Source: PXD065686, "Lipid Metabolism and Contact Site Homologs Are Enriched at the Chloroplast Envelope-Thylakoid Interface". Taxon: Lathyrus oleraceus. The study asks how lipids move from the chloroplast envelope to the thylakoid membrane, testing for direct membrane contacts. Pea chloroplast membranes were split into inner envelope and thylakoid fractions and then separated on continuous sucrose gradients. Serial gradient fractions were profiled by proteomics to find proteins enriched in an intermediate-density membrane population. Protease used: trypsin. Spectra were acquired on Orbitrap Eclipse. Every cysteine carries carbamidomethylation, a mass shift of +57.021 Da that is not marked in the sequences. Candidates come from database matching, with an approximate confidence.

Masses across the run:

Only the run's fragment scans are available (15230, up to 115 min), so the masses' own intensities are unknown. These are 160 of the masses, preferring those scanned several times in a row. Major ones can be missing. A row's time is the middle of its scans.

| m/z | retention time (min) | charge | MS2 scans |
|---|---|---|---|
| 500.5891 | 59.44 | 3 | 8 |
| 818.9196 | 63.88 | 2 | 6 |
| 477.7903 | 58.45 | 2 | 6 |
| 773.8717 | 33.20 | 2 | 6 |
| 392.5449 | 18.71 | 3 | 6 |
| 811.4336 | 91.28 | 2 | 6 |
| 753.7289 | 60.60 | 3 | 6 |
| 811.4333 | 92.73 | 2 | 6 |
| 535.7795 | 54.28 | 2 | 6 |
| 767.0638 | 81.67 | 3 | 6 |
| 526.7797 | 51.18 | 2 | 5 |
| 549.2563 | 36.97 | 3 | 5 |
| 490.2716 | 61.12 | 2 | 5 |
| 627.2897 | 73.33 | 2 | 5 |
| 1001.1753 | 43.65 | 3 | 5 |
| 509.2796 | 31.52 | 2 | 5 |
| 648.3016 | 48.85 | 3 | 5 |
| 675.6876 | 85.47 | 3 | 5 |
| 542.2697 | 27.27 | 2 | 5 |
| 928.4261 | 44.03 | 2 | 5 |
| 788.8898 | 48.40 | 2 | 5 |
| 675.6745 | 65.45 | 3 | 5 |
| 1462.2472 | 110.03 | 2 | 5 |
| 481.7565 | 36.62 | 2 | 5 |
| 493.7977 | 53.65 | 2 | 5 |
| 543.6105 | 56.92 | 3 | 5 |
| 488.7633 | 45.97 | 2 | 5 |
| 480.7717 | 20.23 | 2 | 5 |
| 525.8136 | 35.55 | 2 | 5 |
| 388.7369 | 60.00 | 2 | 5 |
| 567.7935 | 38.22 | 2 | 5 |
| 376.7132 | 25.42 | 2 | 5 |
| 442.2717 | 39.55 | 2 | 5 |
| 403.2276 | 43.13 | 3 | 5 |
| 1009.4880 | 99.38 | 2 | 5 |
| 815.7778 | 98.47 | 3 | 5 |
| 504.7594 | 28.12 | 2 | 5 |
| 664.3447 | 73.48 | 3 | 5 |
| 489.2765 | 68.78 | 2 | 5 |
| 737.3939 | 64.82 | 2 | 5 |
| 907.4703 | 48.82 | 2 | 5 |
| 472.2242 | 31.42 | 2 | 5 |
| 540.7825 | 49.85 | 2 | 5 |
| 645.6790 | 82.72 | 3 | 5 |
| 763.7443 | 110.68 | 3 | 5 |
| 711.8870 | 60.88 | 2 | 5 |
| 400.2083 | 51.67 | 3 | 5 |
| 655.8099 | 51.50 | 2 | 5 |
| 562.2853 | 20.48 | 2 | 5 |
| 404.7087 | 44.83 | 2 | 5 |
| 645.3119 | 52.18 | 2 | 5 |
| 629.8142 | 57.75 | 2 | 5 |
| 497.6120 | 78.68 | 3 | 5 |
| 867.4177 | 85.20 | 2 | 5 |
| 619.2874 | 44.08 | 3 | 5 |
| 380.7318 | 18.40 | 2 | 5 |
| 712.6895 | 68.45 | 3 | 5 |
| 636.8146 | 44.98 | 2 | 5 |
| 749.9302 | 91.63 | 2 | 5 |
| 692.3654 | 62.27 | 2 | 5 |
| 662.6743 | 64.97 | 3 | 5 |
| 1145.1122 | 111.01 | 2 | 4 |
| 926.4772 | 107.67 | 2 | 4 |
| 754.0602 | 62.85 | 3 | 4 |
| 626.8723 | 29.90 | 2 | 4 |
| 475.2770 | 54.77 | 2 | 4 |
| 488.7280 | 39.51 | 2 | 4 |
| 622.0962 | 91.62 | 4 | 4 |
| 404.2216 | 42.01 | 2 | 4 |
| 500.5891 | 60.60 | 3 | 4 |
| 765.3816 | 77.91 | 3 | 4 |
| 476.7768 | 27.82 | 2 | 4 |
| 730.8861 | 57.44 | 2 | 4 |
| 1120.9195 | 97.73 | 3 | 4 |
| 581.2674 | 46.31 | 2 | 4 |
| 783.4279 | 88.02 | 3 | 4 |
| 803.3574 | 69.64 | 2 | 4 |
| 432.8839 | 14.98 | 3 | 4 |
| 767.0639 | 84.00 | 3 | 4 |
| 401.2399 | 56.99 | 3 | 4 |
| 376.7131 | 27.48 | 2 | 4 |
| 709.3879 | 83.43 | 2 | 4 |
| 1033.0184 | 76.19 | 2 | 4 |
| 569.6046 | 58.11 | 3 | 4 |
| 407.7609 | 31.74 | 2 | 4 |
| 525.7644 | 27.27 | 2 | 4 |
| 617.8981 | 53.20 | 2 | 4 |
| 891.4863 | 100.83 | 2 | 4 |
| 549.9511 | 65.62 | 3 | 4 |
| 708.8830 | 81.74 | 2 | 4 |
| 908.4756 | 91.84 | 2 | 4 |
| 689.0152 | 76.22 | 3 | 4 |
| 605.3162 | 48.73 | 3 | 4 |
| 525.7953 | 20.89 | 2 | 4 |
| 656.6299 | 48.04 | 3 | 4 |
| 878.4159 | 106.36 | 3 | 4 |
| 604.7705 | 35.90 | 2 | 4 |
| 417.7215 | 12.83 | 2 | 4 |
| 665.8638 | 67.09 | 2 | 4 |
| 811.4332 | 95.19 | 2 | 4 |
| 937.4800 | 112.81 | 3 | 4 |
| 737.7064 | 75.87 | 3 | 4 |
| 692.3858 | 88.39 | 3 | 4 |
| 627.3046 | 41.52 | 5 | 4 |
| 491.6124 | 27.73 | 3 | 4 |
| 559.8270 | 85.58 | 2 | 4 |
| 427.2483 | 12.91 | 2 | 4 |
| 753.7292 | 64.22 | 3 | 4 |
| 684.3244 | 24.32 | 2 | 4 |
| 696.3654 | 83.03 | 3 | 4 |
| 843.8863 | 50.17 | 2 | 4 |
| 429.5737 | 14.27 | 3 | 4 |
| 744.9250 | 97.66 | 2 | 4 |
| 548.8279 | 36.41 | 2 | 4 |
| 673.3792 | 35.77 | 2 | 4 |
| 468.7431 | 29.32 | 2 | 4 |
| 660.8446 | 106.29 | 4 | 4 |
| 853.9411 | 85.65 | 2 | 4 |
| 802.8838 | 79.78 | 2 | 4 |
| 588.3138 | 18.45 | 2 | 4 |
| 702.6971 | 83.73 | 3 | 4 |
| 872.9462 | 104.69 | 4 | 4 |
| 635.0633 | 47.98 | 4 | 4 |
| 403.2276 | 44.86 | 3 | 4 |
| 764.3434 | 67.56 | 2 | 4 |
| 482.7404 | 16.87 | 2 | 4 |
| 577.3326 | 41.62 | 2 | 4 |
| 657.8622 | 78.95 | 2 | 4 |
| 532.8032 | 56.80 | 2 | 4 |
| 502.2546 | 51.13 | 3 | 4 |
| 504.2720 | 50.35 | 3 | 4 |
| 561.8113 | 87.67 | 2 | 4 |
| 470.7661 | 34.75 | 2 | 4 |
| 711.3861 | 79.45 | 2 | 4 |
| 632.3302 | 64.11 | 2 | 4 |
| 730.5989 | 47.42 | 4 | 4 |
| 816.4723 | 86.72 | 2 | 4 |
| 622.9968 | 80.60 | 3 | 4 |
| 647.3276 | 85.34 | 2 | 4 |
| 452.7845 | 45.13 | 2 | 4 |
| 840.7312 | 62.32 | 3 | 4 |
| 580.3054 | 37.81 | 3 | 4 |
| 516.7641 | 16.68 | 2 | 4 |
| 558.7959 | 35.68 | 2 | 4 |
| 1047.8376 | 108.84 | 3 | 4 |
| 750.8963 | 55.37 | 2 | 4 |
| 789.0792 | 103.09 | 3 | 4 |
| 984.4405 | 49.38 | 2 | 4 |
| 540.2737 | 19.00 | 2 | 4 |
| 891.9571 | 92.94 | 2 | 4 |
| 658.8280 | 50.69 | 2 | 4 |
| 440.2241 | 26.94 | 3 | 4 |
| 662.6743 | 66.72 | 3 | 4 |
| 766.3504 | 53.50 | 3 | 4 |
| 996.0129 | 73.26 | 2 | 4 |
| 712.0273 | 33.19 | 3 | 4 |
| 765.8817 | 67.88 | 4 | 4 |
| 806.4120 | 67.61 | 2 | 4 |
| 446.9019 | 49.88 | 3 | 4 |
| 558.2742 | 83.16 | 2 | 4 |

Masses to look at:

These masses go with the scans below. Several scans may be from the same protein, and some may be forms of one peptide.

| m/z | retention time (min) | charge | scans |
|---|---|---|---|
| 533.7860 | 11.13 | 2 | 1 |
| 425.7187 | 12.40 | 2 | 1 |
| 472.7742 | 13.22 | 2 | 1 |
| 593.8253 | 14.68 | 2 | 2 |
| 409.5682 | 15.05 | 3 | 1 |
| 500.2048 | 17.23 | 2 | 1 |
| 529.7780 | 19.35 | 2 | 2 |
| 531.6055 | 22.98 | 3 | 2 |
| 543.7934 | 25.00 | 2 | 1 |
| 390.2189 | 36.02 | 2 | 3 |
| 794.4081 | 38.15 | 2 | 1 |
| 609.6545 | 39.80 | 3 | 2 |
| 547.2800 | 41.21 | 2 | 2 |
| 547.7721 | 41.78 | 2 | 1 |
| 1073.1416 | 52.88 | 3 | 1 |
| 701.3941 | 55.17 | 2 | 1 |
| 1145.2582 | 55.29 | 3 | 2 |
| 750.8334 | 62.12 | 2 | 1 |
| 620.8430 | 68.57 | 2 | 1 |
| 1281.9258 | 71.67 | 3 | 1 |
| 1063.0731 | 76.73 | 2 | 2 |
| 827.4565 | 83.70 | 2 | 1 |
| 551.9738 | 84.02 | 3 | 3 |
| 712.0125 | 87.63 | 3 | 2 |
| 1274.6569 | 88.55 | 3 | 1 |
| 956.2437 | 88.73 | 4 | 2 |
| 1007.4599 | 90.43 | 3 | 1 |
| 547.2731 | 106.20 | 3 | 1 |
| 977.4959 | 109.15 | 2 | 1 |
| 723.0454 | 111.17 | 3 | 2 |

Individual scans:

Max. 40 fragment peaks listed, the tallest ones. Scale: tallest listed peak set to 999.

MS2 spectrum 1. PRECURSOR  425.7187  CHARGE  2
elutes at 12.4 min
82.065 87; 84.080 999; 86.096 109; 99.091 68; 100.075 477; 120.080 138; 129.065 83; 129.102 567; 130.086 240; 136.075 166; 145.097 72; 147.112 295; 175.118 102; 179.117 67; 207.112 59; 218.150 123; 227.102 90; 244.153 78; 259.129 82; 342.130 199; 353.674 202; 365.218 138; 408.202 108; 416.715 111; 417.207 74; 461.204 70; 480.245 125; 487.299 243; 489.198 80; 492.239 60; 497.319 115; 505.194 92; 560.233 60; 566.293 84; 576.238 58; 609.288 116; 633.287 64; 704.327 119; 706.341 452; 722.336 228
Fragment matches:
147.112: y1
218.150: y2
365.218: y3
480.245: y4
609.288: y5
633.287: b5
704.327: b6
129.102: y1-18
130.086: y1-17
416.715: parent-18(2+)
417.207: parent-17(2+)
84.080: imm K-17
86.096: imm L/I
120.080: imm F
Likeliest peptide: QIEDFAK, very high, 98%
Protein: Symplekin (KIW84_076705, A0A9D5A3U9)

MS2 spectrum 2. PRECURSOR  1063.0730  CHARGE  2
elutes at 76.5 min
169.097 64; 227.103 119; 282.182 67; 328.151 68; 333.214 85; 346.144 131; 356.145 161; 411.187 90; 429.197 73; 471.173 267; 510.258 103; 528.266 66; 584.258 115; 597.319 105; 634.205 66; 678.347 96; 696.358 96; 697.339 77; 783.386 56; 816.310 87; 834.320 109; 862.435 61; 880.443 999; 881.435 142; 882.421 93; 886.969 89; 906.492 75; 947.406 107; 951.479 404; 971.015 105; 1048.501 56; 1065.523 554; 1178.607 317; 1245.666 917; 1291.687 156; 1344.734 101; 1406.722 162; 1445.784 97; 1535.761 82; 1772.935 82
Fragment matches:
906.492: y9
1245.666: y12
1344.734: y13
1445.784: y14
1772.935: y17
886.969: y17(2+)
971.015: y19(2+)
282.182: b3
328.151: int. PTE
429.197: int. PTET
528.266: int. PTETV
Likeliest peptide: ALPAPTETVPELATASATKQ[Deamidated]K, moderate, 75%
Protein: Rhodanese-like domain-containing protein 4 (KIW84_045442, A0A9D5ARR1), if the peptide is right

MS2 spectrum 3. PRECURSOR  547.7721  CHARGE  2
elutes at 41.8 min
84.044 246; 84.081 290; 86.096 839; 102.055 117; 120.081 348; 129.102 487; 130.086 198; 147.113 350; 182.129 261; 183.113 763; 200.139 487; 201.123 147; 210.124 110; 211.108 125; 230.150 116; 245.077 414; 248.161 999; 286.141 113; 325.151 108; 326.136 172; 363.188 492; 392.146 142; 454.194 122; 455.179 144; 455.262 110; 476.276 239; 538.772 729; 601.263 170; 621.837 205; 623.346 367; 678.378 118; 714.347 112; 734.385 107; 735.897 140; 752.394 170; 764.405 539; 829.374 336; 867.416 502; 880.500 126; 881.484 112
Fragment matches:
147.113: y1
248.161: y2
363.188: y3
476.276: y4
623.346: y5
752.394: y6
867.416: y7
129.102: y1-18
130.086: y1-17
230.150: y2-18
734.385: y6-18
210.124: b2-18
211.108: b2-17
325.151: b3-18
326.136: b3-17
454.194: b4-18
455.179: b4-17
601.263: b5-18
714.347: b6-18
829.374: b7-18
200.139: a2
538.772: parent-18(2+)
245.077: int. DE
392.146: int. DEF
84.044: imm E-18
84.081: imm K-17
86.096: imm L/I
102.055: imm E
120.081: imm F
Likeliest peptide: QVDEFLN[Deamidated]TK, very high, 99%
Protein: Rhodanese-like domain-containing protein 4 (KIW84_045442, A0A9D5ARR1)

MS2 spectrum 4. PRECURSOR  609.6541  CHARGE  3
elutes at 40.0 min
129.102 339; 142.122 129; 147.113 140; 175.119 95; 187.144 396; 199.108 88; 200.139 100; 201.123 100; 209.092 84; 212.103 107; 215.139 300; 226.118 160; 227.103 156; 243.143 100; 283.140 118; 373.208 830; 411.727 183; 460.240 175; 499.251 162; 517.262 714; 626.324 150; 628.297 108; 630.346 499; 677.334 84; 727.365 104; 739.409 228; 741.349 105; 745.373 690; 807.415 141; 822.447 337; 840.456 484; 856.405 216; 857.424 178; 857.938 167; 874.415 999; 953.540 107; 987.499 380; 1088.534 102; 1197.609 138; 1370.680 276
Fragment matches:
147.113: y1
373.208: y3
460.240: y4
517.262: y5
630.346: y6
745.373: y7
874.415: y8
987.499: y9
1370.680: y13
215.139: b2
739.409: b7
840.456: b8
953.540: b9
1197.609: b11
129.102: y1-18
499.251: y5-18
727.365: y7-18
856.405: y8-18
677.334: y13-17(2+)
822.447: b8-18
411.727: b8-18(2+)
187.144: a2
199.108: int. PE-28
209.092: int. PE-18
212.103: int. PN
227.103: int. PE
243.143: int. NK
283.140: int. PNA
Likeliest peptide: LTNKPNATIEDIGSPEK, very high, 99%
Protein: PsbP domain-containing protein 6 (KIW84_032724, A0A9D4XYQ7)

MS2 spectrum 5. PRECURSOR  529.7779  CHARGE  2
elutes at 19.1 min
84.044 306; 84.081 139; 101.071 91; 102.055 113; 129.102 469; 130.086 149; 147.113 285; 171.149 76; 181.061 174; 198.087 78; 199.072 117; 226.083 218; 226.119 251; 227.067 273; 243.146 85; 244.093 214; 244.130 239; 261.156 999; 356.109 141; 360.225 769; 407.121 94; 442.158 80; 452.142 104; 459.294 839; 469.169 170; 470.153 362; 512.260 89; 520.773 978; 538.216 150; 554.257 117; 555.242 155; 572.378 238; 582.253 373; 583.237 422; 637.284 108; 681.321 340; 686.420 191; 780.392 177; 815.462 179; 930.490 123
Fragment matches:
147.113: y1
261.156: y2
360.225: y3
459.294: y4
572.378: y5
686.420: y6
815.462: y7
930.490: y8
244.093: b2
129.102: y1-18
130.086: y1-17
243.146: y2-18
244.130: y2-17
226.083: b2-18
227.067: b2-17
356.109: b3-17
469.169: b4-18
470.153: b4-17
582.253: b5-18
583.237: b5-17
681.321: b6-18
780.392: b7-18
101.071: a1
520.773: parent-18(2+)
84.044: imm E-18
84.081: imm K-17
102.055: imm E
Likeliest peptide: QDENIVVNK, very high, 99%
Protein: Ferredoxin--NADP reductase, leaf isozyme, chloroplastic (PETH, P10933)

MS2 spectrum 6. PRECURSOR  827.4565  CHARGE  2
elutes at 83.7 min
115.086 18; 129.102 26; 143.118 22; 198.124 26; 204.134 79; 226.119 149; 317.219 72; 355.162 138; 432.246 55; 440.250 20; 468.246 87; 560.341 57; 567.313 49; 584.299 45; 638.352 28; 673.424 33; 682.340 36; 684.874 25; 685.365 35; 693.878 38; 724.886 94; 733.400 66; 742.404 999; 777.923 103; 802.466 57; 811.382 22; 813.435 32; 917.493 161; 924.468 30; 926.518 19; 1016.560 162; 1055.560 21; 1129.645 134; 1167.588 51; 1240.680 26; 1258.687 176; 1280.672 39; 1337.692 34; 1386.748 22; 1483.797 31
Fragment matches:
204.134: y2
317.219: y3
432.246: y4
560.341: y5
673.424: y6
802.466: y7
917.493: y8
1016.560: y9
1129.645: y10
1258.687: y11
1386.748: y12
693.878: y12(2+)
1483.797: y13
742.404: y13(2+)
777.923: y14(2+)
638.352: b6
1337.692: b12
129.102: y1-18
1240.680: y11-18
684.874: y12-18(2+)
685.365: y12-17(2+)
733.400: y13-18(2+)
143.118: a2
198.124: int. PQ-28
226.119: int. PQ
355.162: int. PQE
468.246: int. PQEL
567.313: int. PQELV
682.340: int. PQELVD
Likeliest peptide: VAPQELVDEIKDIGK, very high, 99%
Protein: Rhodanese-like domain-containing protein 4 (KIW84_045442, A0A9D5ARR1)

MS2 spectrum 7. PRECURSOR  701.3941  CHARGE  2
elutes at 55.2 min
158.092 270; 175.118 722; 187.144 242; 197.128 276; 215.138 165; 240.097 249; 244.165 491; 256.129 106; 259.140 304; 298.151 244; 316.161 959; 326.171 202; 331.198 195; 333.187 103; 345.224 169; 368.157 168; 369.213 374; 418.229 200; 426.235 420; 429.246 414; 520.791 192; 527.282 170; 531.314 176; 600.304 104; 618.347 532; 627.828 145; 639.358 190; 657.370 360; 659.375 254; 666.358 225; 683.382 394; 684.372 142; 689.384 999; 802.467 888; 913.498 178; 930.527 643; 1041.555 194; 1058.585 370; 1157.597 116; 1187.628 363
Fragment matches: none made
Likeliest peptide: no peptide assigned

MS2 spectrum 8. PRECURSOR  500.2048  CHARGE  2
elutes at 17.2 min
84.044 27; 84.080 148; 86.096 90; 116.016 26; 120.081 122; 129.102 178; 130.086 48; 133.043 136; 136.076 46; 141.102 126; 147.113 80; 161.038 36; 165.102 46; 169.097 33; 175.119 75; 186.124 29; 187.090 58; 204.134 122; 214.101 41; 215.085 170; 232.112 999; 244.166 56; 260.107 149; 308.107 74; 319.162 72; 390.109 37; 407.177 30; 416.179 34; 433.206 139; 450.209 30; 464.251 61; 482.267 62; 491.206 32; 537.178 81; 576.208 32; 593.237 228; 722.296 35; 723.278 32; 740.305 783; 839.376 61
Fragment matches:
147.113: y1
204.134: y2
319.162: y3
433.206: y4
593.237: y5
740.305: y6
839.376: y7
260.107: b2
407.177: b3
129.102: y1-18
130.086: y1-17
186.124: y2-18
416.179: y4-17
576.208: y5-17
722.296: y6-18
723.278: y6-17
133.043: a1
232.112: a2
491.206: parent-18(2+)
308.107: int. FC
390.109: int. CND
537.178: int. FCND
84.080: imm K-17
120.081: imm F
Likeliest peptide: CVFCNDGK, very high, 99%
Protein: Uncharacterized protein (KIW84_020773, A0A9D4Y6F3)

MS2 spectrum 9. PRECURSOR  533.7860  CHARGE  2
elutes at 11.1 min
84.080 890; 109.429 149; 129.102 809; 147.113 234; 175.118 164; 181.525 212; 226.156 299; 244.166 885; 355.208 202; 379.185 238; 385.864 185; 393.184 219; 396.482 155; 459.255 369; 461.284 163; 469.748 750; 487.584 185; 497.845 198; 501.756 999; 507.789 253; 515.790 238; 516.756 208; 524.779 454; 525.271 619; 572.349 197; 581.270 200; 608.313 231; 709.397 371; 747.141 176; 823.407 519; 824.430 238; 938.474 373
Fragment matches:
147.113: y1
244.166: y2
459.255: y4
572.349: y5
709.397: y6
355.208: y6(2+)
824.430: y7
938.474: y8
608.313: b5
823.407: b7
129.102: y1-18
226.156: y2-18
524.779: parent-18(2+)
525.271: parent-17(2+)
84.080: imm K-17
Likeliest peptide: KNDHITNPK, very high, 99%
Protein: NADH dehydrogenase [ubiquinone] 1 alpha subcomplex subunit 6 (KIW84_044824, A0A9D4XIP4)

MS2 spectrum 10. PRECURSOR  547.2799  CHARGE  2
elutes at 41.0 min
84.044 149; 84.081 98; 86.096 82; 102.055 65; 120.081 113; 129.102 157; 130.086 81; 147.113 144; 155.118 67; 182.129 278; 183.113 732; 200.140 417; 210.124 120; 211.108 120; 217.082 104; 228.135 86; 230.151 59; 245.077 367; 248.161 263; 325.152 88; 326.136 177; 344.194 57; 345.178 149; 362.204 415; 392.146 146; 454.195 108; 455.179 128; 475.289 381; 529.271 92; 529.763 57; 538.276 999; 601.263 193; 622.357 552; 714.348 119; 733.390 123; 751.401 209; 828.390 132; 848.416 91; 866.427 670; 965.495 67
Compared with scan 3, the neutral mass is about 0.98 Da lighter. Shared peaks include that scan's y1 and y2. Moved by the same mass: scan 3's y3 to 362.204, y4 to 475.289, y5 to 622.357, y6 to 751.401, y7 to 866.427.
Fragment matches:
147.113: y1
248.161: y2
362.204: y3
475.289: y4
622.357: y5
751.401: y6
866.427: y7
965.495: y8
228.135: b2
129.102: y1-18
130.086: y1-17
230.151: y2-18
344.194: y3-18
345.178: y3-17
733.390: y6-18
848.416: y7-18
210.124: b2-18
211.108: b2-17
325.152: b3-18
326.136: b3-17
454.195: b4-18
455.179: b4-17
601.263: b5-18
714.348: b6-18
828.390: b7-18
200.140: a2
538.276: parent-18(2+)
217.082: int. DE-28
245.077: int. DE
392.146: int. DEF
84.044: imm E-18
84.081: imm K-17
86.096: imm L/I
102.055: imm E
120.081: imm F
Likeliest peptide: QVDEFLNTK, very high, 99%
Protein: Rhodanese-like domain-containing protein 4 (KIW84_045442, A0A9D5ARR1)

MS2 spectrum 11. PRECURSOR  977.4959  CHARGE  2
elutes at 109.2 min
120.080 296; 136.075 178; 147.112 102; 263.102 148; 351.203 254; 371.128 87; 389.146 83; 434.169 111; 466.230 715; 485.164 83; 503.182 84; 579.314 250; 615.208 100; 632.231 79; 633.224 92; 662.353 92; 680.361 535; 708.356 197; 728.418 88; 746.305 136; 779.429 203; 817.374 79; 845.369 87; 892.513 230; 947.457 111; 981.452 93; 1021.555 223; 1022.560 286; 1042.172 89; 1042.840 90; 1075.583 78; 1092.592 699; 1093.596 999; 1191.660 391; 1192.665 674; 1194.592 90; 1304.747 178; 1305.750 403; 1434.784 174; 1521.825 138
Fragment matches:
147.112: y1
351.203: y3
466.230: y4
579.314: y5
680.361: y6
779.429: y7
892.513: y8
1021.555: y9
1092.592: y10
1191.660: y11
1304.747: y12
263.102: b2
434.169: b4
662.353: y6-18
632.231: b6-18
746.305: b7-17
845.369: b8-17
120.080: imm F
1022.560: y9 iso1
Likeliest peptide: FDGNSELVAELVTLN[Deamidated]GFK, very high, 99%
Protein: Rhodanese-like domain-containing protein 4 (KIW84_045442, A0A9D5ARR1)

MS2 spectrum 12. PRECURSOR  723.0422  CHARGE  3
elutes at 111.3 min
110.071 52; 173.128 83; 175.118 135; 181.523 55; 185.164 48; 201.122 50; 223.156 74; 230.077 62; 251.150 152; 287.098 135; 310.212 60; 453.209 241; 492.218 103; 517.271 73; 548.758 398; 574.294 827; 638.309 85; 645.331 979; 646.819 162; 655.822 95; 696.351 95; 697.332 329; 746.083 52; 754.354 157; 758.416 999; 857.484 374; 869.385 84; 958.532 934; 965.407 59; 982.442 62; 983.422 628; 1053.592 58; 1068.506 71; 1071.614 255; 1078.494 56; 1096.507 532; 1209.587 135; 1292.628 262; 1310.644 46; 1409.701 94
Fragment matches: none made
Likeliest peptide: not identified
A peptide near this m/z would explain some peaks: HLSDPFGNNLLTVIAGNVER, 3+, precursor 722.72. Ions: y1 175.118, b2 251.150, b4 453.209, y4 517.271, y5 574.294, y6 645.331, b6 697.332, b7 754.354, y7 758.416, y8 857.484, y9 958.532, b9 982.442, y10 1071.614

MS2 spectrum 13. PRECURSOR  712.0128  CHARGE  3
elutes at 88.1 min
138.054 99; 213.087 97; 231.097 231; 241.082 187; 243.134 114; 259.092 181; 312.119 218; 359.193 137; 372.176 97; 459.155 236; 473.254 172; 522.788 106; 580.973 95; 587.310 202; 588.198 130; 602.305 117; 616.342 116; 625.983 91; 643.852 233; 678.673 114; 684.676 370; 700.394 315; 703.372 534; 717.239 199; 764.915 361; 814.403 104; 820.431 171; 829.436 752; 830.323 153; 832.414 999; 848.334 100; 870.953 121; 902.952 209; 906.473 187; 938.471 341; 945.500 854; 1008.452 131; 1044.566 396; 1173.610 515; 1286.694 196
Fragment matches:
359.193: y3
616.342: y5
703.372: y6
832.414: y7
945.500: y8
473.254: y8(2+)
1044.566: y9
522.788: y9(2+)
1173.610: y10
587.310: y10(2+)
1286.694: y11
643.852: y11(2+)
700.394: y12(2+)
764.915: y13(2+)
829.436: y14(2+)
902.952: y15(2+)
602.305: y15(3+)
938.471: y16(2+)
625.983: y16(3+)
259.092: b2
848.334: b7
814.403: y7-18
820.431: y14-18(2+)
870.953: y15-64(2+)
906.473: y16-64(2+)
241.082: b2-18
312.119: b3-18
459.155: b4-18
588.198: b5-18
717.239: b6-18
830.323: b7-18
231.097: a2
213.087: int. PD
243.134: int. EL
372.176: int. EEL
Likeliest peptide: EEAM[Oxidation]EELIEVIESTRPDK, very high, 99%
Protein: DUF1499 domain-containing protein (KIW84_076473, A0A9D4VWN0)

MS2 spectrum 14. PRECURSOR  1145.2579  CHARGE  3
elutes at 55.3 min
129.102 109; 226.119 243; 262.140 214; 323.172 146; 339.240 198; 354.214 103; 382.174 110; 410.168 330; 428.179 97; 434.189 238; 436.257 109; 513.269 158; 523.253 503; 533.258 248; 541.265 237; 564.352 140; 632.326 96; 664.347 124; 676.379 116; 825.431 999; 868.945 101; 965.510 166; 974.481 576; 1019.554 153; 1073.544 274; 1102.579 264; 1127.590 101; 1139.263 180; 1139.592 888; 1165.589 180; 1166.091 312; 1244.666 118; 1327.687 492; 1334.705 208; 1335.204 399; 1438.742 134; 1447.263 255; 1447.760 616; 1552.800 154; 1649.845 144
Fragment matches:
262.140: y2
434.189: y4
533.258: y5
632.326: y6
974.481: y10
1102.579: y11
1327.687: y13
664.347: y13(2+)
1552.800: y15
1649.845: y16
825.431: y16(2+)
868.945: y17(2+)
1073.544: y21(2+)
1165.589: y23(2+)
1334.705: y26(2+)
1447.263: y28(2+)
428.179: b4
541.265: b5
129.102: y1-18
410.168: b4-18
523.253: b5-18
513.269: a5
1139.263: parent-18(3+)
1139.592: parent-17(3+)
226.119: int. PQ
323.172: int. PQP
339.240: int. PLK
354.214: int. PQK
436.257: int. LPQP
564.352: int. PQPLK
676.379: int. PPQPQK
1166.091: y23(2+) iso1
1335.204: y26(2+) iso1
1447.760: y28(2+) iso1
Likeliest peptide: EPSNLPQPLKPSPPSQSPPQPQKPSSAVVGDDK, high, 90%
Protein: Light-harvesting complex-like protein ohp2 (KIW84_065149, A0A9D5A721)

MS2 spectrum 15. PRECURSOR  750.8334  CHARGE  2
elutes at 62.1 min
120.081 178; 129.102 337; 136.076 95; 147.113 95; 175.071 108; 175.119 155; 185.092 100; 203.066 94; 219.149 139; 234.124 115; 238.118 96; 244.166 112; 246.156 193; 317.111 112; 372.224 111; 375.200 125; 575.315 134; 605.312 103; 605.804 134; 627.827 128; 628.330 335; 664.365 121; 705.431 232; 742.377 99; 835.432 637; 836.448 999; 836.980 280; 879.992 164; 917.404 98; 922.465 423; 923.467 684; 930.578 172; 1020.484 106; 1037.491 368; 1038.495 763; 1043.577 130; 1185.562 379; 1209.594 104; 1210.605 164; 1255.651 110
Fragment matches:
175.119: y1
246.156: y2
375.200: y3
575.315: y5
835.432: y7
922.465: y8
1037.491: y9
203.066: b2
317.111: b3
175.071: a2
120.081: imm F
136.076: imm Y
Likeliest peptide: DSNFDSPYSLEAR, very high, 99%
Protein: Protein phosphatase (KIW84_054374, A0A9D5AHD3)

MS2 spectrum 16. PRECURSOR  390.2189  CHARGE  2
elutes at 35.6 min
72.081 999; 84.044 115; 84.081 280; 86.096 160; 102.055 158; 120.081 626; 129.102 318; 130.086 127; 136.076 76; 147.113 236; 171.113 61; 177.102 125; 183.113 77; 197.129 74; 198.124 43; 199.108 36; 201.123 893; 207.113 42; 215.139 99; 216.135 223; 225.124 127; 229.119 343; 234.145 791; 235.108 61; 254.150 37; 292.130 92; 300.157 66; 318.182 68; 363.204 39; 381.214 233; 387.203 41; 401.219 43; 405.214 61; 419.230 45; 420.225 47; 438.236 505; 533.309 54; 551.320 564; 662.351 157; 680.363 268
Fragment matches:
147.113: y1
234.145: y2
381.214: y3
438.236: y4
551.320: y5
680.363: y6
229.119: b2
129.102: y1-18
130.086: y1-17
216.135: y2-18
363.204: y3-18
420.225: y4-18
533.309: y5-18
662.351: y6-18
201.123: a2
171.113: int. LG
207.113: int. FS-28
235.108: int. FS
292.130: int. GFS
300.157: int. ELG
318.182: int. LGF
405.214: int. LGFS
72.081: imm V
84.044: imm E-18
84.081: imm K-17
86.096: imm L/I
102.055: imm E
120.081: imm F
Likeliest peptide: VELGFSK, very high, 99%
Protein: Uncharacterized protein (KIW84_066423, A0A9D5AB61)

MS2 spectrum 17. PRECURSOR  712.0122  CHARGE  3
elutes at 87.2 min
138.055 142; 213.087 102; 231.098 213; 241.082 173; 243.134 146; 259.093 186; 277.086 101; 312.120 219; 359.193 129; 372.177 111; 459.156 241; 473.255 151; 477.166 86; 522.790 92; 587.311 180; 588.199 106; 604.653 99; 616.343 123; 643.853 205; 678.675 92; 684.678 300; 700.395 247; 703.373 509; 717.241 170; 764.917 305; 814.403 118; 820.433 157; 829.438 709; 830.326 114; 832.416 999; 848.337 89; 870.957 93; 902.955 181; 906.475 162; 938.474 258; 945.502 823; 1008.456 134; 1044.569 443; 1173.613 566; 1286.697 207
The same precursor as scan 13. Recurring here: scan 13's y10(2+), y11, y11(2+), y12(2+), y13(2+), y14(2+), y15(2+) and y16(2+).
Fragment matches:
359.193: y3
616.343: y5
703.373: y6
832.416: y7
945.502: y8
473.255: y8(2+)
1044.569: y9
522.790: y9(2+)
1173.613: y10
587.311: y10(2+)
1286.697: y11
643.853: y11(2+)
700.395: y12(2+)
764.917: y13(2+)
829.438: y14(2+)
902.955: y15(2+)
938.474: y16(2+)
259.093: b2
477.166: b4
848.337: b7
814.403: y7-18
820.433: y14-18(2+)
870.957: y15-64(2+)
906.475: y16-64(2+)
241.082: b2-18
312.120: b3-18
459.156: b4-18
588.199: b5-18
717.241: b6-18
830.326: b7-18
231.098: a2
213.087: int. PD
243.134: int. EL
277.086: int. M[Oxidation]E
372.177: int. EEL
Likeliest peptide: EEAM[Oxidation]EELIEVIESTRPDK, very high, 99%
Protein: DUF1499 domain-containing protein (KIW84_076473, A0A9D4VWN0)

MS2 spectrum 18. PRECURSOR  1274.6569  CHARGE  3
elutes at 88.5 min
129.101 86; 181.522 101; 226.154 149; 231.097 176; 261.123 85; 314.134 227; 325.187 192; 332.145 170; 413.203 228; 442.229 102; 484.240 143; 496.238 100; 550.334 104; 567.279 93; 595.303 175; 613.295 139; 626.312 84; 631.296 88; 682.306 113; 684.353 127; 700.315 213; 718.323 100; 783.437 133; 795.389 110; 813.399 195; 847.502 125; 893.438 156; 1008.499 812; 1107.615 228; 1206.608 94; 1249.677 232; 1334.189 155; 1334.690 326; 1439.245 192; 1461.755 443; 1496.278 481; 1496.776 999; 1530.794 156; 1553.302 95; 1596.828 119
Fragment matches:
442.229: y4
626.312: y6
1008.499: y10
1249.677: y12
1461.755: y14
1334.189: y24(2+)
1496.278: y27(2+)
231.097: b2
332.145: b3
631.296: b6
718.323: b7
893.438: y9-18
1439.245: y26-17(2+)
314.134: b3-18
413.203: b4-18
484.240: b5-18
700.315: b7-18
813.399: b8-18
1334.690: b24-18(2+)
226.154: int. PK
261.123: int. PY
325.187: int. PVQ
550.334: int. PVQPK
567.279: int. PPTSPS
1496.776: y27(2+) iso1
Likeliest peptide: TETVAESIPVQPKPLSPYPYYPDLKPPTSPSPTQP, high, 90%
Protein: Rhodanese-like domain-containing protein 4 (KIW84_045442, A0A9D5ARR1)

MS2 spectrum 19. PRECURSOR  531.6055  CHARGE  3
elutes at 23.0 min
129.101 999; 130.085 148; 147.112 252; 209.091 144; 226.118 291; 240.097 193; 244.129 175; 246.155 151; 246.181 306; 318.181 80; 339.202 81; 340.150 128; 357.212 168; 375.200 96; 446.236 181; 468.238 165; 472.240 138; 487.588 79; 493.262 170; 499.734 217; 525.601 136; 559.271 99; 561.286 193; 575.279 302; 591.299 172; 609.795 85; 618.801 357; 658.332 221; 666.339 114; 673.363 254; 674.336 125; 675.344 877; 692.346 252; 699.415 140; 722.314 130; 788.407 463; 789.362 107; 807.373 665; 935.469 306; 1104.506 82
Fragment matches: none made
Likeliest peptide: no confident match

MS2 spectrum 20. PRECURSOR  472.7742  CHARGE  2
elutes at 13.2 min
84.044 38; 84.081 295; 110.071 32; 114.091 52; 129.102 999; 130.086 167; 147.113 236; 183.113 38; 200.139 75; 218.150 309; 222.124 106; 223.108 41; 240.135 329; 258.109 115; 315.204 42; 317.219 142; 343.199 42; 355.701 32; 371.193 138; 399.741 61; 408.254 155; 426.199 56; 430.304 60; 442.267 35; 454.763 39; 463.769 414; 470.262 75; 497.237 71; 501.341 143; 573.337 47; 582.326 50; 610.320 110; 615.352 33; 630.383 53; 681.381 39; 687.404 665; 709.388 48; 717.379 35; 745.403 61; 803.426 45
Fragment matches:
147.113: y1
218.150: y2
317.219: y3
430.304: y4
501.341: y5
630.383: y6
687.404: y7
408.254: y8(2+)
129.102: y1-18
130.086: y1-17
200.139: y2-18
399.741: y8-17(2+)
240.135: b2-18
426.199: b4-18
497.237: b5-18
610.320: b6-18
709.388: b7-18
463.769: parent-18(2+)
258.109: int. GEA
371.193: int. GEAL
84.044: imm E-18
84.081: imm K-17
Likeliest peptide: EKGEALVAK, very high, 99%
Protein: Saccharopine dehydrogenase NADP binding domain-containing protein (KIW84_074118, A0A9D4VRV3)

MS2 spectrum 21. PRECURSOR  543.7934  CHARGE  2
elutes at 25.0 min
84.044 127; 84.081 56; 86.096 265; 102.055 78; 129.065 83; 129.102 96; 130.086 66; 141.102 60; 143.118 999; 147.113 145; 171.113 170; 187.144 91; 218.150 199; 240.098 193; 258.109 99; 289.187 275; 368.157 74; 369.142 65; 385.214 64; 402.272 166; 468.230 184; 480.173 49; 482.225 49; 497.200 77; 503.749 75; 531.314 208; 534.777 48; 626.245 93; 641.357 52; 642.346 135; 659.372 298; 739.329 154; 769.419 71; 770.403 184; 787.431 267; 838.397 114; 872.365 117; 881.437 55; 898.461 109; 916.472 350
Fragment matches:
147.113: y1
218.150: y2
289.187: y3
402.272: y4
531.314: y5
659.372: y6
787.431: y7
916.472: y8
171.113: b2
129.102: y1-18
130.086: y1-17
641.357: y6-18
642.346: y6-17
769.419: y7-18
770.403: y7-17
385.214: y7-18(2+)
898.461: y8-18
143.118: a2
240.098: int. EQ-18
258.109: int. EQ
84.044: imm E-18
84.081: imm K-17
86.096: imm L/I
102.055: imm E
Likeliest peptide: GLEQQELAAK, very high, 99%
Protein: NADH dehydrogenase [ubiquinone] 1 alpha subcomplex subunit 6 (KIW84_044824, A0A9D4XIP4)

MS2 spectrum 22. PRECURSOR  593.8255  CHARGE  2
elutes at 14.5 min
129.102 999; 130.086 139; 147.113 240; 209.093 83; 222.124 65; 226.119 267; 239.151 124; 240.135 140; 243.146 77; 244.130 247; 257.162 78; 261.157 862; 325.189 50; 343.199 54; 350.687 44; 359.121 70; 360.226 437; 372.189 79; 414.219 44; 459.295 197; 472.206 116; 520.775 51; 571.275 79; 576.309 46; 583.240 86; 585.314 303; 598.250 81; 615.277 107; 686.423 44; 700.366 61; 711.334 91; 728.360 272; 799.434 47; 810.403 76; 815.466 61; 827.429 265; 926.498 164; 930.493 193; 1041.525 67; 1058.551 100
Compared with scan 5, the neutral mass is about 128.10 Da heavier. Recurring here: scan 5's y1, y2, y3, y4, y6, y7 and y8. Moved by the same mass: scan 5's b2 to 372.189 (b3 here).
Fragment matches:
147.113: y1
261.157: y2
360.226: y3
459.295: y4
686.423: y6
815.466: y7
930.493: y8
1058.551: y9
257.162: b2
372.189: b3
615.277: b5
728.360: b6
827.429: b7
414.219: b7(2+)
926.498: b8
520.775: b9(2+)
129.102: y1-18
130.086: y1-17
243.146: y2-18
244.130: y2-17
343.199: y3-17
1041.525: y9-17
239.151: b2-18
240.135: b2-17
598.250: b5-17
711.334: b6-17
810.403: b7-17
700.366: a6
799.434: a7
585.314: parent-17(2+)
359.121: int. DEN
472.206: int. DENI
Likeliest peptide: KQDENIVVNK, very high, 99%
Protein: Ferredoxin--NADP reductase, leaf isozyme, chloroplastic (PETH, P10933)

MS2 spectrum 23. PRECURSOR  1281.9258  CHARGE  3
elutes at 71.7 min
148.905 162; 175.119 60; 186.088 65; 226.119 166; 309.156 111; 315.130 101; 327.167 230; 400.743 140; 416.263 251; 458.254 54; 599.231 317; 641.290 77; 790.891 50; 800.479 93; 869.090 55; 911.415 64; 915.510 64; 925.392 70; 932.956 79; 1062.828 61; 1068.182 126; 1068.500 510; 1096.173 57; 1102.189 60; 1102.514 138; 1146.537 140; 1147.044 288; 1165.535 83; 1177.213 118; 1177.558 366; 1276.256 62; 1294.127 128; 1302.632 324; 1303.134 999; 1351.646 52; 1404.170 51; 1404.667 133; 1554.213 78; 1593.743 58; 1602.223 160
Fragment matches:
175.119: y1
416.263: y3
800.479: y6
400.743: y6(2+)
915.510: y7
458.254: y7(2+)
932.956: y16(2+)
1146.537: y20(2+)
1302.632: y23(2+)
186.088: b2
315.130: b3
641.290: b6
1294.127: y23-17(2+)
1351.646: y24-17(2+)
309.156: int. PQT-18
327.167: int. PQT
599.231: int. PPSDSD
1147.044: y20(2+) iso1
1303.134: y23(2+) iso1
Likeliest peptide: ANEPQTPPSDSDPSKPNSEITATGEDFDDRIDQLR picked at isotope +1, moderate, 80% / ANEPQTPPSDSDPSKPN[Deamidated]SEITATGEDFDDRIDQLR, very low, 10%
A deamidated peptide is hard to tell from a heavier isotope of the unmodified one.
Protein: Uncharacterized protein (KIW84_066423, A0A9D5AB61)

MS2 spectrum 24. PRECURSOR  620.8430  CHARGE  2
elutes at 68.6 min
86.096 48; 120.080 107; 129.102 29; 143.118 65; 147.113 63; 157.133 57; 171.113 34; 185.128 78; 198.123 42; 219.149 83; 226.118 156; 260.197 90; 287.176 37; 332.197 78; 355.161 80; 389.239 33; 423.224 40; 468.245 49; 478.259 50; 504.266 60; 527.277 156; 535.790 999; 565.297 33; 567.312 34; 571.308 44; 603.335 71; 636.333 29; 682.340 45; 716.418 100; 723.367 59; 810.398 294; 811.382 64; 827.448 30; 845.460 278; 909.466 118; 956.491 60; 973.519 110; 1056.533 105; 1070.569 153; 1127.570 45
Against scan 6, this peptide measures about 413.23 Da lighter. Shifted by that mass: scan 6's y5 to 147.113 (y1 here), y6 to 260.197 (y2 here), y7 to 389.239 (y3 here), y8 to 504.266 (y4 here), y9 to 603.335 (y5 here).
Fragment matches:
147.113: y1
260.197: y2
389.239: y3
504.266: y4
603.335: y5
716.418: y6
845.460: y7
973.519: y8
1070.569: y9
535.790: y9(2+)
571.308: y10(2+)
171.113: b2
129.102: y1-18
827.448: y7-18
956.491: y8-17
478.259: y8-18(2+)
527.277: y9-17(2+)
143.118: a2
198.123: int. PQ-28
226.118: int. PQ
355.161: int. PQE
468.245: int. PQEL
567.312: int. PQELV
682.340: int. PQELVD
86.096: imm L/I
Likeliest peptide: VAPQELVDEIK, very high, 99%
Protein: Rhodanese-like domain-containing protein 4 (KIW84_045442, A0A9D5ARR1)
Looks chimeric with: IAFVSSAAAFEK, 2+, precursor 620.83. Ions: b2 185.128, b3 332.197, y3 423.224, y5 565.297, y6 636.333, y7 723.367, y8 810.398, y9 909.466, y10 1056.533, y11 1127.570

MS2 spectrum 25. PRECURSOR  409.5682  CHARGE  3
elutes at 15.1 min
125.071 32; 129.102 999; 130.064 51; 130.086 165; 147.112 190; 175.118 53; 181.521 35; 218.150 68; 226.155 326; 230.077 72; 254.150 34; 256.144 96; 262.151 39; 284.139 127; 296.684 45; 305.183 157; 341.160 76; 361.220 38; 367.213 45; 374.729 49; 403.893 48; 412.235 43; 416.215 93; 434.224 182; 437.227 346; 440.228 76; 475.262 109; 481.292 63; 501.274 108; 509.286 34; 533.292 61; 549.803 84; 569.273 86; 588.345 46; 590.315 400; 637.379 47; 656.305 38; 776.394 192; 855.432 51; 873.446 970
Fragment matches:
147.112: y1
218.150: y2
305.183: y3
434.224: y4
533.292: y5
590.315: y6
776.394: y7
873.446: y8
437.227: y8(2+)
501.274: y9(2+)
549.803: y10(2+)
226.155: b2
637.379: b5
129.102: y1-18
130.086: y1-17
416.215: y4-18
855.432: y8-18
403.893: parent-17(3+)
256.144: int. PW-28
284.139: int. PW
341.160: int. PWG
412.235: int. KPW
440.228: int. PWGV
509.286: int. PKPW
569.273: int. PWGVE
656.305: int. PWGVES
Likeliest peptide: KPKPWGVESAK, very high, 99%
Protein: Rhodanese-like domain-containing protein 4 (KIW84_045442, A0A9D5ARR1)

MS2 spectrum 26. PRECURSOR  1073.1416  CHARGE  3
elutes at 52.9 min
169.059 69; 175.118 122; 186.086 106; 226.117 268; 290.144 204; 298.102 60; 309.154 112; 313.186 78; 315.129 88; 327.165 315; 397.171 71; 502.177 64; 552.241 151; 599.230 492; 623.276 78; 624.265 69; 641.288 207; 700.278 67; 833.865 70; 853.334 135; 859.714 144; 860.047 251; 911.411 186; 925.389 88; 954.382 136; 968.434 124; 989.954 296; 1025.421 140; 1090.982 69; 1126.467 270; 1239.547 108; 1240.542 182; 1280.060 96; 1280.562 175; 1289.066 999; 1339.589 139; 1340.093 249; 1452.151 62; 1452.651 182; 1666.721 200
Fragment matches:
175.118: y1
290.144: y2
552.241: y4
853.334: y7
954.382: y8
1025.421: y9
1126.467: y10
1239.547: y11
1666.721: y15
833.865: y15(2+)
1090.982: y20(2+)
1240.542: y23(2+)
1289.066: y24(2+)
1339.589: y25(2+)
1452.151: y27(2+)
968.434: y27(3+)
186.086: b2
315.129: b3
641.288: b6
1280.060: y24-18(2+)
1280.562: y24-17(2+)
169.059: b2-17
298.102: b3-17
623.276: b6-18
624.265: b6-17
226.117: int. PQ
309.154: int. PQT-18
313.186: int. PSK
327.165: int. PQT
397.171: int. PPSD
502.177: int. PSDSD
599.230: int. PPSDSD
1340.093: y25(2+) iso1
1452.651: y27(2+) iso1
Likeliest peptide: ANEPQTPPSDSDPSKPNSEITATGEDFDDR, very high, 99%
Protein: Uncharacterized protein (KIW84_066423, A0A9D5AB61)

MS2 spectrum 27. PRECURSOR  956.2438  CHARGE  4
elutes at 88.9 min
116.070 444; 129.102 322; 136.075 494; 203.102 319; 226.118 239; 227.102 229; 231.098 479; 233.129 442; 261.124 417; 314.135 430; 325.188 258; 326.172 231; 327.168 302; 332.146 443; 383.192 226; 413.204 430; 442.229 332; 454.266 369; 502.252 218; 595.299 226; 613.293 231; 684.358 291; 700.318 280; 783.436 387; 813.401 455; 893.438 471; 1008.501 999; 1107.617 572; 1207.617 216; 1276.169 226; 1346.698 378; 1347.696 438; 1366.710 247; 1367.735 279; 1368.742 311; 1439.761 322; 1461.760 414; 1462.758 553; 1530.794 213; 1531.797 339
Same neutral mass as scan 18, at another charge and at about the same time. Shared peaks include that scan's b2, b3, y4, y10 and y14.
Fragment matches:
116.070: y1
442.229: y4
1008.501: y10
1461.760: y14
231.098: b2
332.146: b3
502.252: b5
226.118: y2-18
227.102: y2-17
327.168: y3-18
893.438: y9-18
1346.698: y13-18
314.135: b3-18
413.204: b4-18
700.318: b7-18
813.401: b8-18
203.102: a2
233.129: int. PY-28
261.124: int. PY
325.188: int. PVQ
326.172: int. PDL
383.192: int. PPTS
454.266: int. PDLK
136.075: imm Y
1347.696: y13-18 iso1
1462.758: y14 iso1
Likeliest peptide: TETVAESIPVQPKPLSPYPYYPDLKPPTSPSPTQP, low, 60%
Protein: Rhodanese-like domain-containing protein 4 (KIW84_045442, A0A9D5ARR1), if the peptide is right

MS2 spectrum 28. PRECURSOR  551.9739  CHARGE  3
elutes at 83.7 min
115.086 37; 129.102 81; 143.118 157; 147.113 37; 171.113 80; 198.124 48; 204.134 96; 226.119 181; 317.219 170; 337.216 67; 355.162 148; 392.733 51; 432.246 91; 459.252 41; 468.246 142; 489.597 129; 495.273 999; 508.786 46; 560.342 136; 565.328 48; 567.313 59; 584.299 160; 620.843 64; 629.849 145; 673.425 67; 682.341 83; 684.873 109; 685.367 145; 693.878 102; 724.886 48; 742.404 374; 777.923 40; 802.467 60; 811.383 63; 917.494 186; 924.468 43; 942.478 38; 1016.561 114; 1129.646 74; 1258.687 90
Same neutral mass as scan 6, at another charge and at about the same time. Shared peaks include that scan's y7, y8, y9, y10, y11, y12(2+), y13(2+) and y14(2+).
Fragment matches:
147.113: y1
204.134: y2
317.219: y3
432.246: y4
560.342: y5
673.425: y6
337.216: y6(2+)
802.467: y7
917.494: y8
459.252: y8(2+)
1016.561: y9
508.786: y9(2+)
1129.646: y10
565.328: y10(2+)
1258.687: y11
629.849: y11(2+)
693.878: y12(2+)
742.404: y13(2+)
495.273: y13(3+)
777.923: y14(2+)
171.113: b2
129.102: y1-18
392.733: y7-18(2+)
620.843: y11-18(2+)
684.873: y12-18(2+)
685.367: y12-17(2+)
143.118: a2
198.124: int. PQ-28
226.119: int. PQ
355.162: int. PQE
468.246: int. PQEL
567.313: int. PQELV
682.341: int. PQELVD
Likeliest peptide: VAPQELVDEIKDIGK, very high, 99%
Protein: Rhodanese-like domain-containing protein 4 (KIW84_045442, A0A9D5ARR1)

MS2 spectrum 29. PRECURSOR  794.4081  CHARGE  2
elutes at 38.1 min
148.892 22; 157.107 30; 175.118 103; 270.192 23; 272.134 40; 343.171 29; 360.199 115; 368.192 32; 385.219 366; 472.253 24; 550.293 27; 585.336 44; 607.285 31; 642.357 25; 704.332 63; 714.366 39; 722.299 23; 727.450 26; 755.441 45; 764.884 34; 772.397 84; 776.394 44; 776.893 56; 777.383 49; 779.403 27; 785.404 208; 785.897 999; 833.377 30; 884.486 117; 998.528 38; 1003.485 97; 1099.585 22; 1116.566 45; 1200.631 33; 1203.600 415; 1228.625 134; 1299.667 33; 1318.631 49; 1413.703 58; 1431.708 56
Fragment matches:
175.118: y1
360.199: y3
704.332: y6
833.377: y7
1003.485: y9
1116.566: y10
1203.600: y11
1318.631: y12
1431.708: y13
270.192: b2
385.219: b3
472.253: b4
585.336: b5
642.357: b6
755.441: b7
884.486: b8
998.528: b9
1099.585: b10
550.293: b10(2+)
1228.625: b11
1299.667: b12
1413.703: b13
157.107: y1-18
272.134: y2-17
343.171: y3-17
368.192: b3-17
727.450: a7
1200.631: a11
785.404: parent-18(2+)
785.897: parent-17(2+)
Likeliest peptide: RLDSIGLENTEANR, very high, 99%
Protein: Fructose-bisphosphate aldolase 2, chloroplastic (Q01517)

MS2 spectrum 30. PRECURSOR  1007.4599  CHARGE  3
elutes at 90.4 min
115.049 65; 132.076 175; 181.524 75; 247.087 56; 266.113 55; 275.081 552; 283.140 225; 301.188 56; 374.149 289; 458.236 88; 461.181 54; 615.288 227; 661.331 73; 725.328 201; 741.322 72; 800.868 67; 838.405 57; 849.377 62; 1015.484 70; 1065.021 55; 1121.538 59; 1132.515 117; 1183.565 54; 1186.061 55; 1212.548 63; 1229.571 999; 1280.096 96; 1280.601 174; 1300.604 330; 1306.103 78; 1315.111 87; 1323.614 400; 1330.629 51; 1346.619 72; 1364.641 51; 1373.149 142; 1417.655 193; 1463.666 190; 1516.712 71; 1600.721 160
Fragment matches:
458.236: y4
849.377: y7
1132.515: y9
1229.571: y10
615.288: y10(2+)
1300.604: y11
1463.666: y12
1600.721: y13
800.868: y13(2+)
1121.538: y19(2+)
1186.061: y20(2+)
1280.096: y22(2+)
1323.614: y23(2+)
1373.149: y24(2+)
275.081: b2
374.149: b3
461.181: b4
1212.548: y10-17
1315.111: y23-17(2+)
1364.641: y24-17(2+)
247.087: a2
1280.601: y22(2+) iso1
Likeliest peptide: NCVSTSENVSDLIHYAPPWNYNPEGR picked at isotope +1, high, 90%
Protein: DUF1499 domain-containing protein (KIW84_076473, A0A9D4VWN0)

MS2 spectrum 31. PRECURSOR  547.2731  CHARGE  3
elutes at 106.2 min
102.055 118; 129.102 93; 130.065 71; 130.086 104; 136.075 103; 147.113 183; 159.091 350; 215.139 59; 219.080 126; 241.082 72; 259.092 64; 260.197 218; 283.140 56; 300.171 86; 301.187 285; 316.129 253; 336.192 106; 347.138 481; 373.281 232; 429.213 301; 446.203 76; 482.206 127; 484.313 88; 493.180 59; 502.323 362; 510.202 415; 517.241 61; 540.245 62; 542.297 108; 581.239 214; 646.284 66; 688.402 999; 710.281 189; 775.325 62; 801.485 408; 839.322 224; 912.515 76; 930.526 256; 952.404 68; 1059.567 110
Fragment matches:
147.113: y1
260.197: y2
373.281: y3
502.323: y4
688.402: y5
801.485: y6
930.526: y7
1059.567: y8
219.080: b2
347.138: b3
510.202: b4
581.239: b5
710.281: b6
839.322: b7
952.404: b8
129.102: y1-18
130.086: y1-17
484.313: y4-18
336.192: y5-17(2+)
912.515: y7-18
283.140: b3-64
446.203: b4-64
493.180: b4-17
517.241: b5-64
646.284: b6-64
775.325: b7-64
482.206: a4
241.082: int. EE-18
259.092: int. EE
300.171: int. LW
316.129: int. WE
429.213: int. ELW
542.297: int. LWEL
102.055: imm E
136.075: imm Y
159.091: imm W
Likeliest peptide: M[Oxidation]AQYAEELWELLK, very high, 99%
Protein: Ferredoxin--NADP reductase, leaf isozyme, chloroplastic (PETH, P10933)

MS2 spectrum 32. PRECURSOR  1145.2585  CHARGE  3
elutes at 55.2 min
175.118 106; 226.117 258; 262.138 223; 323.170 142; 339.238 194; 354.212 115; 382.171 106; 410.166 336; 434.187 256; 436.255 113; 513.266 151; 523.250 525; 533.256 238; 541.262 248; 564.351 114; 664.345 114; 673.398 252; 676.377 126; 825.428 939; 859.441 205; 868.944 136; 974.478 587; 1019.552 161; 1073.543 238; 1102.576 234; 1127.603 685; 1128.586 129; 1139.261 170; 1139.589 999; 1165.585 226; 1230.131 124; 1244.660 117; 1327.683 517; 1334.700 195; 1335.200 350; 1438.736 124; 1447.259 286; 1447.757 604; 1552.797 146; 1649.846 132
The same precursor as scan 14 and at about the same time. Shared peaks include that scan's y15, y16, y16(2+), y17(2+), y21(2+), y23(2+), y26(2+) and y28(2+).
Fragment matches:
262.138: y2
434.187: y4
533.256: y5
974.478: y10
1102.576: y11
1327.683: y13
664.345: y13(2+)
1552.797: y15
1649.846: y16
825.428: y16(2+)
868.944: y17(2+)
1073.543: y21(2+)
1165.585: y23(2+)
1334.700: y26(2+)
1447.259: y28(2+)
541.262: b5
410.166: b4-18
523.250: b5-18
513.266: a5
1139.261: parent-18(3+)
1139.589: parent-17(3+)
226.117: int. PQ
323.170: int. PQP
339.238: int. PLK
354.212: int. PQK
436.255: int. LPQP
564.351: int. PQPLK
676.377: int. PPQPQK
1335.200: y26(2+) iso1
1447.757: y28(2+) iso1
Likeliest peptide: EPSNLPQPLKPSPPSQSPPQPQKPSSAVVGDDK, high, 90%
Protein: Light-harvesting complex-like protein ohp2 (KIW84_065149, A0A9D5A721)

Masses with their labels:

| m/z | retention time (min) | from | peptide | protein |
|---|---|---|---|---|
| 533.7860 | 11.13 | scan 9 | KNDHITNPK | NADH dehydrogenase [ubiquinone] 1 alpha subcomplex subunit 6 (A0A9D4XIP4) |
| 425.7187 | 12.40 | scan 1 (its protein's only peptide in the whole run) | QIEDFAK | Symplekin (A0A9D5A3U9) (rests on one peptide) |
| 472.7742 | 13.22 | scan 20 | EKGEALVAK | Saccharopine dehydrogenase NADP binding domain-containing protein (A0A9D4VRV3) |
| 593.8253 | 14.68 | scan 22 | KQDENIVVNK | PETH |
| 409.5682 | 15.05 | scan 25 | KPKPWGVESAK | Rhodanese-like domain-containing protein 4 (A0A9D5ARR1) |
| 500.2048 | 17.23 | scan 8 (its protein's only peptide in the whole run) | CVFCNDGK | Uncharacterized protein (A0A9D4Y6F3) (rests on one peptide) |
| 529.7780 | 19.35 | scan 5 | QDENIVVNK | PETH |
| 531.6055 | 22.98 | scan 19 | unknown | - |
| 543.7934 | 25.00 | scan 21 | GLEQQELAAK | NADH dehydrogenase [ubiquinone] 1 alpha subcomplex subunit 6 (A0A9D4XIP4) |
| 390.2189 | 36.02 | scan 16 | VELGFSK | Uncharacterized protein (A0A9D5AB61) |
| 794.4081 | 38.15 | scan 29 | RLDSIGLENTEANR | Fructose-bisphosphate aldolase 2, chloroplastic (Q01517) |
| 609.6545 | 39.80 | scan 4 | LTNKPNATIEDIGSPEK | PsbP domain-containing protein 6 (A0A9D4XYQ7) |
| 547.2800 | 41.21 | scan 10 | QVDEFLNTK | Rhodanese-like domain-containing protein 4 (A0A9D5ARR1) |
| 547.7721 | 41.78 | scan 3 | QVDEFLN[Deamidated]TK | Rhodanese-like domain-containing protein 4 (A0A9D5ARR1) |
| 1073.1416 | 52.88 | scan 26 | ANEPQTPPSDSDPSKPNSEITATGEDFDDR | Uncharacterized protein (A0A9D5AB61) |
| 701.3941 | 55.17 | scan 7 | unknown | - |
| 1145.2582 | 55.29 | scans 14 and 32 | EPSNLPQPLKPSPPSQSPPQPQKPSSAVVGDDK | Light-harvesting complex-like protein ohp2 (A0A9D5A721) |
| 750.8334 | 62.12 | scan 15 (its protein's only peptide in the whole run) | DSNFDSPYSLEAR | Protein phosphatase (A0A9D5AHD3) (rests on one peptide) |
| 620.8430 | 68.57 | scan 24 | VAPQELVDEIK | Rhodanese-like domain-containing protein 4 (A0A9D5ARR1) |
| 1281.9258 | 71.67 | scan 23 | ANEPQTPPSDSDPSKPNSEITATGEDFDDRIDQLR picked at isotope +1 (uncertain) | Uncharacterized protein (A0A9D5AB61) |
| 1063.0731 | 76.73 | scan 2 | ALPAPTETVPELATASATKQ[Deamidated]K (uncertain) | Rhodanese-like domain-containing protein 4 (A0A9D5ARR1), if the peptide is right |
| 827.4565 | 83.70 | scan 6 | VAPQELVDEIKDIGK | Rhodanese-like domain-containing protein 4 (A0A9D5ARR1) |
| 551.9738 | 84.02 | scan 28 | VAPQELVDEIKDIGK | Rhodanese-like domain-containing protein 4 (A0A9D5ARR1) |
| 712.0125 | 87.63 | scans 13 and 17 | EEAM[Oxidation]EELIEVIESTRPDK | DUF1499 domain-containing protein (A0A9D4VWN0) |
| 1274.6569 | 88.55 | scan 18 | TETVAESIPVQPKPLSPYPYYPDLKPPTSPSPTQP | Rhodanese-like domain-containing protein 4 (A0A9D5ARR1) |
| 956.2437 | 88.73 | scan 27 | TETVAESIPVQPKPLSPYPYYPDLKPPTSPSPTQP (uncertain) | Rhodanese-like domain-containing protein 4 (A0A9D5ARR1), if the peptide is right |
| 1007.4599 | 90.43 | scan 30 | NCVSTSENVSDLIHYAPPWNYNPEGR picked at isotope +1 | DUF1499 domain-containing protein (A0A9D4VWN0) |
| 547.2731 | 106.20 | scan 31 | M[Oxidation]AQYAEELWELLK | PETH |
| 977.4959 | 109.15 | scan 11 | FDGNSELVAELVTLN[Deamidated]GFK | Rhodanese-like domain-containing protein 4 (A0A9D5ARR1) |
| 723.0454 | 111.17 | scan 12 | unknown | - |

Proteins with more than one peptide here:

- Scans 3, 6, 10, 11, 18, 24, 25 and 28: 6 peptides of Rhodanese-like domain-containing protein 4 (KIW84_045442, A0A9D5ARR1). These scans cover residues 133-143, 216-233, 335-358 and 458-492 of its 492 residues. Scans 2 and 27 may belong here too.
- Scans 5, 22 and 31: 3 peptides of Ferredoxin--NADP reductase, leaf isozyme, chloroplastic (PETH, P10933). These scans cover residues 68-77 and 297-309 of its 360 residues.
- Scans 9 and 21: 2 peptides of NADH dehydrogenase [ubiquinone] 1 alpha subcomplex subunit 6 (KIW84_044824, A0A9D4XIP4). These scans cover residues 63-71 and 107-116 of its 133 residues.
- Scans 13, 17 and 30: 2 peptides of DUF1499 domain-containing protein (KIW84_076473, A0A9D4VWN0). These scans cover residues 95-120 and 127-144 of its 222 residues.
- Scans 16, 23 and 26: 3 peptides of Uncharacterized protein (KIW84_066423, A0A9D5AB61). These scans cover residues 33-67 and 116-122 of its 191 residues.